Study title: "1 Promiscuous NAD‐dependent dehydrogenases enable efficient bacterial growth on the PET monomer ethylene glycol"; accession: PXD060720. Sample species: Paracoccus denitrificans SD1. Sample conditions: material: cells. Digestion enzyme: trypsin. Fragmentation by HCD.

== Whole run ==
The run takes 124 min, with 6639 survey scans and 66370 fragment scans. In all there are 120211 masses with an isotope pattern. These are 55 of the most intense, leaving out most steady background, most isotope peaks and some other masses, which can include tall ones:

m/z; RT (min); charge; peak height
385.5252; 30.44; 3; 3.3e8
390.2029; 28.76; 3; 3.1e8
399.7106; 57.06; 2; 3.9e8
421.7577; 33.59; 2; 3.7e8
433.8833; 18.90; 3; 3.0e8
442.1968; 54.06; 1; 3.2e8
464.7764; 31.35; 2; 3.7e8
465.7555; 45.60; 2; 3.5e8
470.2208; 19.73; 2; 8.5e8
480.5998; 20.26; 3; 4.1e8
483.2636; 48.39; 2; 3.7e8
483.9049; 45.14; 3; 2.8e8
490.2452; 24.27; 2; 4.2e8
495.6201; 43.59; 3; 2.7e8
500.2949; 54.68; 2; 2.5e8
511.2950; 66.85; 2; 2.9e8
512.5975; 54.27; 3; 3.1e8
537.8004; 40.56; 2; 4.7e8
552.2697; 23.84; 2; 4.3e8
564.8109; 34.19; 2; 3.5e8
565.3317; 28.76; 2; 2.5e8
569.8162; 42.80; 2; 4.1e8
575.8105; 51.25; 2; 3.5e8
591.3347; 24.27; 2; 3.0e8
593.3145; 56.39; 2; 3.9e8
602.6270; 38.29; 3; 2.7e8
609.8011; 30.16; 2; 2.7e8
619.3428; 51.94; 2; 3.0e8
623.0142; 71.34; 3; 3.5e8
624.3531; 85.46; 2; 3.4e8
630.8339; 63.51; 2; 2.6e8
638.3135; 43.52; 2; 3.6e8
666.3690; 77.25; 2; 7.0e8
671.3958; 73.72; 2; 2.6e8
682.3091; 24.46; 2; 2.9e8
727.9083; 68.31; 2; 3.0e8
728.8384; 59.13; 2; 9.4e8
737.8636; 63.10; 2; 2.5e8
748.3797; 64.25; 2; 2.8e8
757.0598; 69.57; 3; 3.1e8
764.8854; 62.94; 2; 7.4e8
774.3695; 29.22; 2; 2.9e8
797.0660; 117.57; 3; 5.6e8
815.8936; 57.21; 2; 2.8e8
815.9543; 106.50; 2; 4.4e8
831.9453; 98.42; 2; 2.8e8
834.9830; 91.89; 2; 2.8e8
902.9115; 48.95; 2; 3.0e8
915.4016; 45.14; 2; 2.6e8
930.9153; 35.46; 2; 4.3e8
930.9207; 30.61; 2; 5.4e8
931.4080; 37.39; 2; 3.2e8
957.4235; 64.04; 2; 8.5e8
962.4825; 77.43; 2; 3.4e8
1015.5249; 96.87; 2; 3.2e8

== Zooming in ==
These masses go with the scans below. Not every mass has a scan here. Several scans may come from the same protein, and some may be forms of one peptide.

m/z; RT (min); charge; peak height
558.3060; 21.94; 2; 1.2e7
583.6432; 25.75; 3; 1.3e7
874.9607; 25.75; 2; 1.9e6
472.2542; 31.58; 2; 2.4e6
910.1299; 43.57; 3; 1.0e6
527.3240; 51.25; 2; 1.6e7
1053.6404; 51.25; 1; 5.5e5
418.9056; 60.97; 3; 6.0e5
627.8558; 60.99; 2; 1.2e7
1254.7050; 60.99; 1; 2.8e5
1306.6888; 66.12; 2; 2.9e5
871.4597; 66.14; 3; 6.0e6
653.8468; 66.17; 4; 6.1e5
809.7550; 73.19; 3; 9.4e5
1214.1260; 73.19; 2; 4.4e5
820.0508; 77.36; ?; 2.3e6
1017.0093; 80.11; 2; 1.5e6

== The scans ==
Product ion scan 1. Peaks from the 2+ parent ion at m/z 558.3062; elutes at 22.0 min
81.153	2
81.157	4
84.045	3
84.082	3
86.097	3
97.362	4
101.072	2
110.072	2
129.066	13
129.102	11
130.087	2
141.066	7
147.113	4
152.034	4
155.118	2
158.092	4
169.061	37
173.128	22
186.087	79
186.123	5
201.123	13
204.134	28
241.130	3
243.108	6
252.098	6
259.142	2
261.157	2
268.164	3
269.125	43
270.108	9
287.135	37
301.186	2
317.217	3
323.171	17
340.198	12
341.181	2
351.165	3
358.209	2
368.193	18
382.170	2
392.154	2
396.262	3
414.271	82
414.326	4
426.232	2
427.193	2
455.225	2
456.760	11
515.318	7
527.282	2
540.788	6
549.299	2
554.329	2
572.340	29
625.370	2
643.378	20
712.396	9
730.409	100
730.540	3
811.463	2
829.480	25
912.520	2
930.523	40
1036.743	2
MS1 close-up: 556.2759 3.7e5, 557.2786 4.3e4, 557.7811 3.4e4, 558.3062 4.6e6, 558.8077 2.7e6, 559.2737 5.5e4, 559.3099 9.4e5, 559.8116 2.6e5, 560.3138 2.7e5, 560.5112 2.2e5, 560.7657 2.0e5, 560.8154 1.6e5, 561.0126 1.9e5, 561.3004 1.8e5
Leading candidate: GQTVSAGTPLGK [0.99]
Annotation: 730.41 -> y8 | 414.27 -> y4 | 186.09 -> b2 | 269.13 -> b3-H2O | 930.52 -> y10 | 169.06 -> b2-NH3 | 287.14 -> b3 | 572.34 -> y6 | 204.13 -> y2 | 829.48 -> y9 | 173.13 -> internal TV-CO | 643.38 -> y7 | 368.19 -> b4-H2O | 201.12 -> internal TV | 129.07 -> internal AG | 456.76 -> y10-H2O(2+) | 129.10 -> y1-H2O | 270.11 -> b3-NH3 | 712.40 -> y8-H2O | 515.32 -> y5 | 186.12 -> y2-H2O | 147.11 -> y1 | 158.09 -> a2 | 84.05 -> imm(Q-NH3) | 396.26 -> y4-H2O | 268.16 -> internal PLG | 317.22 -> y3 | 84.08 -> imm(K-NH3) | 86.10 -> imm(L/I) | 554.33 -> y6-H2O | 912.52 -> y10-H2O | 130.09 -> y1-NH3 | 625.37 -> y7-H2O | 455.23 -> b5-H2O | 549.30 -> prec-H2O(2+) | 811.46 -> y9-H2O | 259.14 -> a3 | 101.07 -> imm(Q)

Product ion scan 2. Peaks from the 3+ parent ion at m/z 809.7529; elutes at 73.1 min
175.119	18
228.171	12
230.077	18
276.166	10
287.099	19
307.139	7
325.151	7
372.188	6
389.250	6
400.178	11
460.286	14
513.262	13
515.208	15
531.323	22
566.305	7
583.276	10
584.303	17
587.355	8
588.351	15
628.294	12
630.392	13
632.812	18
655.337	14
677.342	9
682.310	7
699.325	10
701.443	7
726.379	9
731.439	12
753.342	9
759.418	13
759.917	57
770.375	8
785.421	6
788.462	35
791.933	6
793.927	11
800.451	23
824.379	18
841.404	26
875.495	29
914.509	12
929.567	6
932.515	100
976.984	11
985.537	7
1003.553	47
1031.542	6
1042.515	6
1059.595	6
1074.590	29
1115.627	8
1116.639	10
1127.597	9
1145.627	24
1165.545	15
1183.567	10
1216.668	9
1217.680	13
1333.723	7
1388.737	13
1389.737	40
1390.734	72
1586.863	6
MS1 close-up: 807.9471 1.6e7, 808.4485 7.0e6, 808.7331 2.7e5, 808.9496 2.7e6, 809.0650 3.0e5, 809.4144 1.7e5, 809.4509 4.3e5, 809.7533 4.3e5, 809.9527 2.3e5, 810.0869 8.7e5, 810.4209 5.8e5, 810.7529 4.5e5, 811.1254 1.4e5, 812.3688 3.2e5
Leading candidate: NDGIDIAAAPGSTVAAAGSGTVAAITR [0.99]
Annotation: 932.52 -> y10 | 1003.55 -> y11 | 788.46 -> y8 | 875.50 -> y9 | 1074.59 -> y12 | 841.40 -> b9 | 1145.63 -> y13 | 531.32 -> y5 | 287.10 -> b3 | 230.08 -> b2 | 175.12 -> y1 | 824.38 -> b9-NH3 | 1165.55 -> b13-H2O | 515.21 -> b5 | 460.29 -> y4 | 630.39 -> y6 | 731.44 -> y7 | 628.29 -> b6 | 914.51 -> y10-H2O | 400.18 -> b4 | 793.93 -> y18(2+) | 276.17 -> y2 | 1183.57 -> b13 | 699.33 -> b7 | 753.34 -> b8-NH3 | 770.38 -> b8 | 682.31 -> b7-NH3 | 985.54 -> y11-H2O | 372.19 -> a4 | 785.42 -> y18-NH3(2+) | 389.25 -> y3 | 1586.86 -> y18

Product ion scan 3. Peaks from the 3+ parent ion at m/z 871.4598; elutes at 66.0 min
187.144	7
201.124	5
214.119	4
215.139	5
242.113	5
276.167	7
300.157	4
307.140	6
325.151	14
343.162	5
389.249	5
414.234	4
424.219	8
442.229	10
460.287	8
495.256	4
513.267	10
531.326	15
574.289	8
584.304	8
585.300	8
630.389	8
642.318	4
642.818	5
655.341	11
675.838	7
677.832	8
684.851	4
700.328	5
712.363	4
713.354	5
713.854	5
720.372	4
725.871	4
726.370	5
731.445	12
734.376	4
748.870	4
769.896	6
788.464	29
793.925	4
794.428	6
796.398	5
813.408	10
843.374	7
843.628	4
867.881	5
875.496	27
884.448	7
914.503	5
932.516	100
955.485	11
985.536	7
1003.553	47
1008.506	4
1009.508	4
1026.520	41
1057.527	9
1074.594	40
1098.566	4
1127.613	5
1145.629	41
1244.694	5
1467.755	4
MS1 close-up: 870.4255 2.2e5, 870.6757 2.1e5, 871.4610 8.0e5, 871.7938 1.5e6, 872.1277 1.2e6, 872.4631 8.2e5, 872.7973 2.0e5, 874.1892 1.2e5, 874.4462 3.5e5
Compared with scan 2, this peptide measures about 185.12 Da heavier. The peaks in common include scan 2's y7, y8, y9, y10, y11, y12, y13 and y18(2+). Moved by the same mass: that scan's b4 to 585.30 (b6 here), b5 to 700.33 (b7 here), b6 to 813.41 (b8 here), b7 to 884.45 (b9 here), b8 to 955.49 (b10 here).
Leading candidate: GKNDGIDIAAAPGSTVAAAGSGTVAAITR [0.99]
Annotation: 932.52 -> y10 | 1003.55 -> y11 | 1145.63 -> y13 | 1026.52 -> b11 | 1074.59 -> y12 | 788.46 -> y8 | 875.50 -> y9 | 531.33 -> y5 | 731.45 -> y7 | 955.49 -> b10 | 813.41 -> b8 | 513.27 -> internal PGSTVA | 442.23 -> internal PGSTV | 630.39 -> y6 | 585.30 -> b6 | 460.29 -> y4 | 884.45 -> b9 | 276.17 -> y2 | 675.84 -> b15-H2O(2+) | 985.54 -> y11-H2O | 187.14 -> internal IT-CO | 769.90 -> b17(2+) | 794.43 -> y18(2+) 13C | 726.37 -> b16-NH3(2+) 13C | 914.50 -> y10-H2O | 343.16 -> internal PGST | 700.33 -> b7 | 242.11 -> internal PGS | 1127.61 -> y13-H2O | 215.14 -> internal IT | 1244.69 -> y14 | 389.25 -> y3 | 201.12 -> internal TV | 793.93 -> y18(2+) | 1009.51 -> b11-H2O 13C | 214.12 -> internal AAA | 734.38 -> b16(2+) | 725.87 -> b16-NH3(2+) | 1008.51 -> b11-H2O | 300.16 -> internal DIA | 1467.76 -> b16

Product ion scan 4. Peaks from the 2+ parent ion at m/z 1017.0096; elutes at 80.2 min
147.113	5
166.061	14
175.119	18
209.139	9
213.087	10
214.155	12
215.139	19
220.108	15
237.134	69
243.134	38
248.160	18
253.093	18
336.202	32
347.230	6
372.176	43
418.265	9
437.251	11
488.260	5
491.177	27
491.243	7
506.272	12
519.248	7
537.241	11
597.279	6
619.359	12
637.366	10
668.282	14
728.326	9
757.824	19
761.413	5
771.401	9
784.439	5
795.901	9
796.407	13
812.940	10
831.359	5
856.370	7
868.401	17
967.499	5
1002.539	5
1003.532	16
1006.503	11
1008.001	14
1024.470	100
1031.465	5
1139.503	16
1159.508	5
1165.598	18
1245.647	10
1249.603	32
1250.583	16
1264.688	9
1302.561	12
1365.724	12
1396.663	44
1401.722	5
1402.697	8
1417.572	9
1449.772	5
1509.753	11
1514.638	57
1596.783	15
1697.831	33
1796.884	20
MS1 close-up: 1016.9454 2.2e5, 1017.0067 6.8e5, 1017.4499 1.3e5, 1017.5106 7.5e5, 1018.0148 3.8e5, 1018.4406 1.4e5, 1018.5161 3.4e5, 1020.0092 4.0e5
Leading candidate: HDGNLMTVYAGLEDVAVTK [0.90]
Annotation: 253.09 -> b2 | 248.16 -> y2 | 1165.60 -> y11 | 868.40 -> b8 | 668.28 -> b6 | 1008.00 -> prec-H2O(2+) | 1365.72 -> y13 | 537.24 -> b5 | 1264.69 -> y12 | 418.27 -> y4 | 347.23 -> y3 | 1031.47 -> b9 | 1159.51 -> b11 | 761.41 -> y7 | 147.11 -> y1 | 1002.54 -> y10
Probably mixed in: VHVTSIFGADTGEFFIHR [z=2] - 175.12 -> y1 | 237.13 -> b2 | 336.20 -> b3 | 437.25 -> b4 | 637.37 -> b6 | 784.44 -> b7 | 1006.50 -> y8 | 1249.60 -> y11 | 1396.66 -> y12 | 1509.75 -> y13 | 1596.78 -> y14 | 1697.83 -> y15 | 1796.88 -> y16

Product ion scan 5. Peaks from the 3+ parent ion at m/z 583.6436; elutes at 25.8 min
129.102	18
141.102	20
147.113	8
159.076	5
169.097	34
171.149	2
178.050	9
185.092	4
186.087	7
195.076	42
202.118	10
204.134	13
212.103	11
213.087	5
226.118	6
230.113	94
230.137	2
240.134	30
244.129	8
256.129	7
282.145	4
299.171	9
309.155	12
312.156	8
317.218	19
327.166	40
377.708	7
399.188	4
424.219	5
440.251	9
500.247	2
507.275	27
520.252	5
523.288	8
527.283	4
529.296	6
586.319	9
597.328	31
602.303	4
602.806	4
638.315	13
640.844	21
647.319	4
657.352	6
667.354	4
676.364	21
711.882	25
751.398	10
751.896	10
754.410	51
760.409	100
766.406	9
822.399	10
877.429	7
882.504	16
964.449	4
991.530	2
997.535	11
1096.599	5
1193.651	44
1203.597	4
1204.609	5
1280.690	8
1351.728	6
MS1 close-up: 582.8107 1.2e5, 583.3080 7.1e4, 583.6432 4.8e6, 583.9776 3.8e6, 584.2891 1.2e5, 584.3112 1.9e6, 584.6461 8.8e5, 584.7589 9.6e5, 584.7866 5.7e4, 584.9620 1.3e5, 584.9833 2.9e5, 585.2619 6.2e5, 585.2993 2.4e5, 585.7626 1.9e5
Leading candidate: TQPAASPVDKPAGPDLGK [0.99]
Annotation: 760.41 -> y16(2+) | 230.11 -> b2 | 754.41 -> y8 | 1193.65 -> y12 | 327.17 -> b3 | 169.10 -> internal PA | 597.33 -> y12(2+) | 240.13 -> internal PAA | 507.28 -> y16(3+) | 711.88 -> y15(2+) | 676.36 -> y14(2+) | 640.84 -> y13(2+) | 141.10 -> internal PA-CO | 317.22 -> y3 | 129.10 -> y1-H2O | 882.50 -> y9 | 204.13 -> y2 | 309.16 -> b3-H2O | 212.10 -> b2-H2O | 997.54 -> y10 | 202.12 -> a2 | 751.90 -> y16-NH3(2+) | 751.40 -> y16-H2O(2+) | 440.25 -> internal PVDK | 586.32 -> y6 | 299.17 -> a3 | 312.16 -> internal PVD | 1280.69 -> y13 | 523.29 -> internal PAASPV | 244.13 -> internal DK | 147.11 -> y1 | 377.71 -> y8(2+) | 256.13 -> internal ASP | 226.12 -> internal QP | 1351.73 -> y14 | 657.35 -> y7 | 529.30 -> y5 | 213.09 -> b2-NH3 | 424.22 -> internal PAASP | 1204.61 -> b13-NH3 13C | 1096.60 -> y11 | 159.08 -> internal AS | 185.09 -> internal SP | 399.19 -> internal SPVD | 1203.60 -> b13-NH3 | 602.81 -> b13-NH3(2+) 13C | 667.35 -> y14-H2O(2+) | 602.30 -> b13-NH3(2+)

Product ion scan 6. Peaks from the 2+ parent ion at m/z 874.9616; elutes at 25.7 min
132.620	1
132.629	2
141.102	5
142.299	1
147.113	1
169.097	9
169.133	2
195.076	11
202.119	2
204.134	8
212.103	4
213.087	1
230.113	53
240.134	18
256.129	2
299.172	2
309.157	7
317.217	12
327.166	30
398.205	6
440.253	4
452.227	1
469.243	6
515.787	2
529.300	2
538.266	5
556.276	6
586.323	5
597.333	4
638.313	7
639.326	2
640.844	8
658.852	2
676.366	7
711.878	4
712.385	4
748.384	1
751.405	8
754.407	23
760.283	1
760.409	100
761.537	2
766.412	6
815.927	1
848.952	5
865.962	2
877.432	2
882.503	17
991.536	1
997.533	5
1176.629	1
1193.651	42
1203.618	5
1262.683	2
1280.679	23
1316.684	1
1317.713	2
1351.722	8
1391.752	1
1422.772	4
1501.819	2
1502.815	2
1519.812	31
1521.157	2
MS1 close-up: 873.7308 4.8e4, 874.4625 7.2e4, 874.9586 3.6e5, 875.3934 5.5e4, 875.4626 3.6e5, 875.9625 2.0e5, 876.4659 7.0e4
The same neutral mass as scan 5, in a different charge state and at about the same time. Shared peaks include that scan's y12, y12(2+), y13, y13(2+), y14, y14(2+), y15(2+) and y16(2+).
Leading candidate: TQPAASPVDKPAGPDLGK [0.99]
Annotation: 760.41 -> y16(2+) | 230.11 -> b2 | 1193.65 -> y12 | 1519.81 -> y16 | 327.17 -> b3 | 1280.68 -> y13 | 754.41 -> y8 | 240.13 -> internal PAA | 882.50 -> y9 | 317.22 -> y3 | 169.10 -> internal PA | 751.41 -> y16-H2O(2+) | 1351.72 -> y14 | 640.84 -> y13(2+) | 204.13 -> y2 | 309.16 -> b3-H2O | 676.37 -> y14(2+) | 469.24 -> b5 | 556.28 -> b6 | 398.21 -> b4 | 1203.62 -> b13-NH3 | 586.32 -> y6 | 997.53 -> y10 | 141.10 -> internal PA-CO | 538.27 -> b6-H2O | 597.33 -> y12(2+) | 1422.77 -> y15 | 712.39 -> y15(2+) 13C | 212.10 -> b2-H2O | 440.25 -> internal PVDK | 711.88 -> y15(2+) | 299.17 -> a3 | 202.12 -> a2 | 529.30 -> y5 | 256.13 -> internal ASP | 1262.68 -> y13-H2O | 1502.82 -> y16-H2O 13C | 865.96 -> prec-H2O(2+) | 1501.82 -> y16-H2O | 213.09 -> b2-NH3 | 1176.63 -> y12-NH3 | 815.93 -> y17-NH3(2+) | 147.11 -> y1

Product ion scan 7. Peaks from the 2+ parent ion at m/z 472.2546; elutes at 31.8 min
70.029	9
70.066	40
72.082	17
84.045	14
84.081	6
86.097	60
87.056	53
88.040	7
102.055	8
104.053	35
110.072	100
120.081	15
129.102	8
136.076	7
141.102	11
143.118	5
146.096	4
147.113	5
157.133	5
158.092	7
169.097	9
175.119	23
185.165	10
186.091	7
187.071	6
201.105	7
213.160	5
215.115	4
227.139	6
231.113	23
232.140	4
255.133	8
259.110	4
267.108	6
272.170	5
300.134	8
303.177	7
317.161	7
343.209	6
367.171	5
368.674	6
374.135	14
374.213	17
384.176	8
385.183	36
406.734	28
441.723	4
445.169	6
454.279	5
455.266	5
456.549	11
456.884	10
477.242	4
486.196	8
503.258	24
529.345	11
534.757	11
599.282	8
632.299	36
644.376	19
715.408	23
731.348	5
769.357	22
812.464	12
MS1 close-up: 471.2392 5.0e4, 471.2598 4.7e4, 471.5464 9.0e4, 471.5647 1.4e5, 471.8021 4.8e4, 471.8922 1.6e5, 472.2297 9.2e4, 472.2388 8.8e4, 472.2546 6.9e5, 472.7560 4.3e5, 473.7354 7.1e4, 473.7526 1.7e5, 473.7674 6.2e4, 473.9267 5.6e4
Leading candidate: MPAN[+0.9840]GAIIR [0.99]
Annotation: 86.10 -> imm(L/I) | 70.07 -> imm(P) | 104.05 -> imm(M) | 406.73 -> y8(2+) | 715.41 -> y7 | 175.12 -> y1 | 644.38 -> y6 | 812.46 -> y8 | 529.35 -> y5 | 300.13 -> b3 | 201.11 -> a2 | 158.09 -> y1-NH3

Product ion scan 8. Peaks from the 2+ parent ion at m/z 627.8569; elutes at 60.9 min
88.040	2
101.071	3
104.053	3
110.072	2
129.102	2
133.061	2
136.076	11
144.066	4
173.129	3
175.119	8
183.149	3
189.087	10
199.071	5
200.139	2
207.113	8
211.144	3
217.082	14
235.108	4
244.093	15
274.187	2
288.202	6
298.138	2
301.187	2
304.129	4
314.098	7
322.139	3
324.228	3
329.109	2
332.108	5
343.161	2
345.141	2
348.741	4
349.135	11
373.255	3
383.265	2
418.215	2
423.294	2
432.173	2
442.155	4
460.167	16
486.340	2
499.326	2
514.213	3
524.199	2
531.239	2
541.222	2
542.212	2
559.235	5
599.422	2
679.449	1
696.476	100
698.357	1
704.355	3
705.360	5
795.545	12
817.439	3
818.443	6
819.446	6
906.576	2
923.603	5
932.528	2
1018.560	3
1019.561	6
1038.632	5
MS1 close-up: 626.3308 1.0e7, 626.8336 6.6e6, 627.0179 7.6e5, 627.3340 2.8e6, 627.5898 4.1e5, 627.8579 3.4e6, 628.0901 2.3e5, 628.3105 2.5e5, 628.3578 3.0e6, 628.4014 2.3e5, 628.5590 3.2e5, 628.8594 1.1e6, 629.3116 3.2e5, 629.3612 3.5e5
Leading candidate: DTDQVPIIVVR [0.99]
Annotation: 696.48 -> y6 | 460.17 -> b4 | 244.09 -> internal DQ | 217.08 -> b2 | 795.55 -> y7 | 189.09 -> a2 | 175.12 -> y1 | 314.10 -> b3-H2O | 199.07 -> b2-H2O | 559.24 -> b5 | 332.11 -> b3 | 1038.63 -> y9 | 923.60 -> y8 | 442.16 -> b4-H2O | 348.74 -> y6(2+) | 373.26 -> y3 | 183.15 -> internal PI-CO | 101.07 -> imm(Q) | 324.23 -> internal PII | 211.14 -> internal PI | 486.34 -> y4 | 343.16 -> internal DQV | 423.29 -> internal VPII | 542.21 -> b5-NH3 | 531.24 -> a5 | 541.22 -> b5-H2O | 274.19 -> y2 | 906.58 -> y8-NH3 | 599.42 -> y5 | 88.04 -> a1 | 432.17 -> a4 | 345.14 -> internal TDQ | 679.45 -> y6-NH3

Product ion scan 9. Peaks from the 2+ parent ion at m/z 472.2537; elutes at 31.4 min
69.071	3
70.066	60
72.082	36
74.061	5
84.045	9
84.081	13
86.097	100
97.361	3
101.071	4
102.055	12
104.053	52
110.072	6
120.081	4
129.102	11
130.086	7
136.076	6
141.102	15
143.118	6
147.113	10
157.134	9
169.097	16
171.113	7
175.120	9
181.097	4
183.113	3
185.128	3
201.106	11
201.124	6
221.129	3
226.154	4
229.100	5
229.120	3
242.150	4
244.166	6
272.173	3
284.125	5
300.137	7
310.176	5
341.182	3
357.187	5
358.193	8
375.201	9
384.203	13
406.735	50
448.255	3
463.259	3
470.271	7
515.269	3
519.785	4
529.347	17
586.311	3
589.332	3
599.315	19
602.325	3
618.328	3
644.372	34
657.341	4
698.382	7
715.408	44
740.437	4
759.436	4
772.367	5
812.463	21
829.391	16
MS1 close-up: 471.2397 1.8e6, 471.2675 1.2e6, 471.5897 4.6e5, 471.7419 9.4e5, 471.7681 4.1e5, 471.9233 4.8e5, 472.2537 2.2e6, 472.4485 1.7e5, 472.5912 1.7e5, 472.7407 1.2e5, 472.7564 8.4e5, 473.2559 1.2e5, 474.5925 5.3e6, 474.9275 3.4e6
The same precursor as scan 7 and at about the same time. The peaks in common include that scan's b3, y1, y5, y6, y7, y8 and y8(2+).
Leading candidate: MPAN[+0.9840]GAIIR [0.98]
Annotation: 86.10 -> imm(L/I) | 70.07 -> imm(P) | 104.05 -> imm(M) | 406.74 -> y8(2+) | 715.41 -> y7 | 644.37 -> y6 | 812.46 -> y8 | 529.35 -> y5 | 169.10 -> internal PA | 141.10 -> internal PA-CO | 201.11 -> a2 | 175.12 -> y1 | 157.13 -> internal AI-CO | 300.14 -> b3 | 698.38 -> y7-NH3 | 229.10 -> b2 | 284.13 -> internal PAN[+0.9840] | 242.15 -> internal GAI | 185.13 -> internal AI

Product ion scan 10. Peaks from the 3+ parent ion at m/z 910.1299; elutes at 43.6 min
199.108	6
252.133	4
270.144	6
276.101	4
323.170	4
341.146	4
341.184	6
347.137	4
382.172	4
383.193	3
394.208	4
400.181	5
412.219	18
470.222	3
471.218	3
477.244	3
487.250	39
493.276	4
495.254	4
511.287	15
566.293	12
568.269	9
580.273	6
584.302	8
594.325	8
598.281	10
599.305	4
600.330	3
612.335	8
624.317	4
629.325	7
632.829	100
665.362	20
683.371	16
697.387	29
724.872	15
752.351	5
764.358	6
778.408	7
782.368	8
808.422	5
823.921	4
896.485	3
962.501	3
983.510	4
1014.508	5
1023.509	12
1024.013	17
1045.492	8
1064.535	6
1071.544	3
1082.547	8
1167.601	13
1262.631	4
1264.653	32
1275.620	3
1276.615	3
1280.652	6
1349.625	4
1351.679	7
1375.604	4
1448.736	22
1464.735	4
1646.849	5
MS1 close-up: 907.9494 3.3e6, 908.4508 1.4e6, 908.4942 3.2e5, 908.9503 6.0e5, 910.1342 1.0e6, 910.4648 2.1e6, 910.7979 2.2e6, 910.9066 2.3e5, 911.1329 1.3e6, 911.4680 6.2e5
Leading candidate: PATAAVTAPGTGSPTPSPPSSAQPLPNEK [0.99]
Annotation: 632.83 -> y12(2+) | 487.25 -> y4 | 1264.65 -> y12 | 697.39 -> y6 | 1448.74 -> y14 | 665.36 -> b8-H2O | 412.22 -> b5 | 1024.01 -> y21(2+) 13C | 683.37 -> b8 | 724.87 -> y14(2+) | 511.29 -> b6 | 1167.60 -> y11 | 1023.51 -> y21(2+) | 568.27 -> internal PPSSAQ | 594.33 -> b7-H2O | 1082.55 -> b13 | 584.30 -> y11(2+) | 612.34 -> b7 | 1351.68 -> y13 | 1280.65 -> b15 | 1064.54 -> b13-H2O | 270.14 -> b3 | 341.18 -> b4 | 199.11 -> internal PT | 400.18 -> internal PGTGS | 1014.51 -> y21-H2O(2+) | 1646.85 -> y16 | 808.42 -> y7-NH3 | 1262.63 -> b15-H2O | 1464.74 -> b17 | 493.28 -> b6-H2O | 394.21 -> b5-H2O | 624.32 -> y12-NH3(2+) | 823.92 -> y16(2+) | 252.13 -> b3-H2O | 341.15 -> internal PNE | 323.17 -> b4-H2O | 983.51 -> y9 | 896.49 -> y8 | 383.19 -> internal SPTP | 600.33 -> y5 | 470.22 -> y4-NH3 | 471.22 -> internal PSSAQ

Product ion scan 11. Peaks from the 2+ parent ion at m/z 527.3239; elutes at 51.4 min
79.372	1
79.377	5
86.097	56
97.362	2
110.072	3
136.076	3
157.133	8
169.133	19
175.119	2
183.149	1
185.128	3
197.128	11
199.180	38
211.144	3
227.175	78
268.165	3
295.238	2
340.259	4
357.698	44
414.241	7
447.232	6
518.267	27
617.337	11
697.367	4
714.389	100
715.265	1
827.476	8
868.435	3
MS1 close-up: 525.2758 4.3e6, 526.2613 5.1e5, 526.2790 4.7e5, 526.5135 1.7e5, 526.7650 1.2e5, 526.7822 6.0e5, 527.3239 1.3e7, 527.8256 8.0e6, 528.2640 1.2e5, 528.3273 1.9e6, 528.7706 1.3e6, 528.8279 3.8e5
Leading candidate: LLIPVAGQSR [0.99]
Annotation: 714.39 -> y7 | 227.18 -> b2 | 86.10 -> imm(L/I) | 357.70 -> y7(2+) | 199.18 -> a2 | 518.27 -> y5 | 169.13 -> internal PV-CO | 197.13 -> internal PV | 617.34 -> y6 | 827.48 -> y8 | 414.24 -> y8(2+) | 447.23 -> y4 | 340.26 -> b3 | 697.37 -> y7-NH3 | 211.14 -> internal IP | 268.17 -> internal PVA | 175.12 -> y1 | 183.15 -> internal IP-CO

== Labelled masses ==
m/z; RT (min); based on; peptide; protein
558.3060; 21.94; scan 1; GQTVSAGTPLGK; Peptidase M23B (A1B5L9)
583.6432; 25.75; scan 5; TQPAASPVDKPAGPDLGK; Peptidase M23B (A1B5L9)
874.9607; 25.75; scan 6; TQPAASPVDKPAGPDLGK; Peptidase M23B (A1B5L9)
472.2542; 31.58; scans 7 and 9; MPAN[+0.9840]GAIIR; Peptidase M23B (A1B5L9)
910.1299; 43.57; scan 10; PATAAVTAPGTGSPTPSPPSSAQPLPNEK; Peptidase M23B (A1B5L9)
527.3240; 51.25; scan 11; LLIPVAGQSR; Peptidase M23B (A1B5L9)
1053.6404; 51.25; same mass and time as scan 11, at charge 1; LLIPVAGQSR; Peptidase M23B (A1B5L9)
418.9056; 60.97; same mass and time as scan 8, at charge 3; DTDQVPIIVVR; Peptidase M23B (A1B5L9)
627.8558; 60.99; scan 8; DTDQVPIIVVR; Peptidase M23B (A1B5L9)
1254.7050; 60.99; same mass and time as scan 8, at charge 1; DTDQVPIIVVR; Peptidase M23B (A1B5L9)
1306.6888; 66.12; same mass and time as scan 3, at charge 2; GKNDGIDIAAAPGSTVAAAGSGTVAAITR; Peptidase M23B (A1B5L9)
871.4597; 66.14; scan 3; GKNDGIDIAAAPGSTVAAAGSGTVAAITR; Peptidase M23B (A1B5L9)
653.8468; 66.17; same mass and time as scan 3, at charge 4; GKNDGIDIAAAPGSTVAAAGSGTVAAITR; Peptidase M23B (A1B5L9)
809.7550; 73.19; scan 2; NDGIDIAAAPGSTVAAAGSGTVAAITR; Peptidase M23B (A1B5L9)
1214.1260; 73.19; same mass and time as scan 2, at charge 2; NDGIDIAAAPGSTVAAAGSGTVAAITR; Peptidase M23B (A1B5L9)
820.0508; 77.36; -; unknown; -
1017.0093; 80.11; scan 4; HDGNLMTVYAGLEDVAVTK; Peptidase M23B (A1B5L9)

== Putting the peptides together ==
- Scans 1, 2, 3, 4, 5, 6, 7, 8, 9, 10 and 11: 9 peptides of Peptidase M23B (Pden_2729, A1B5L9). These scans cover residues 212-268, 281-289 and 294-364 of its 389 residues.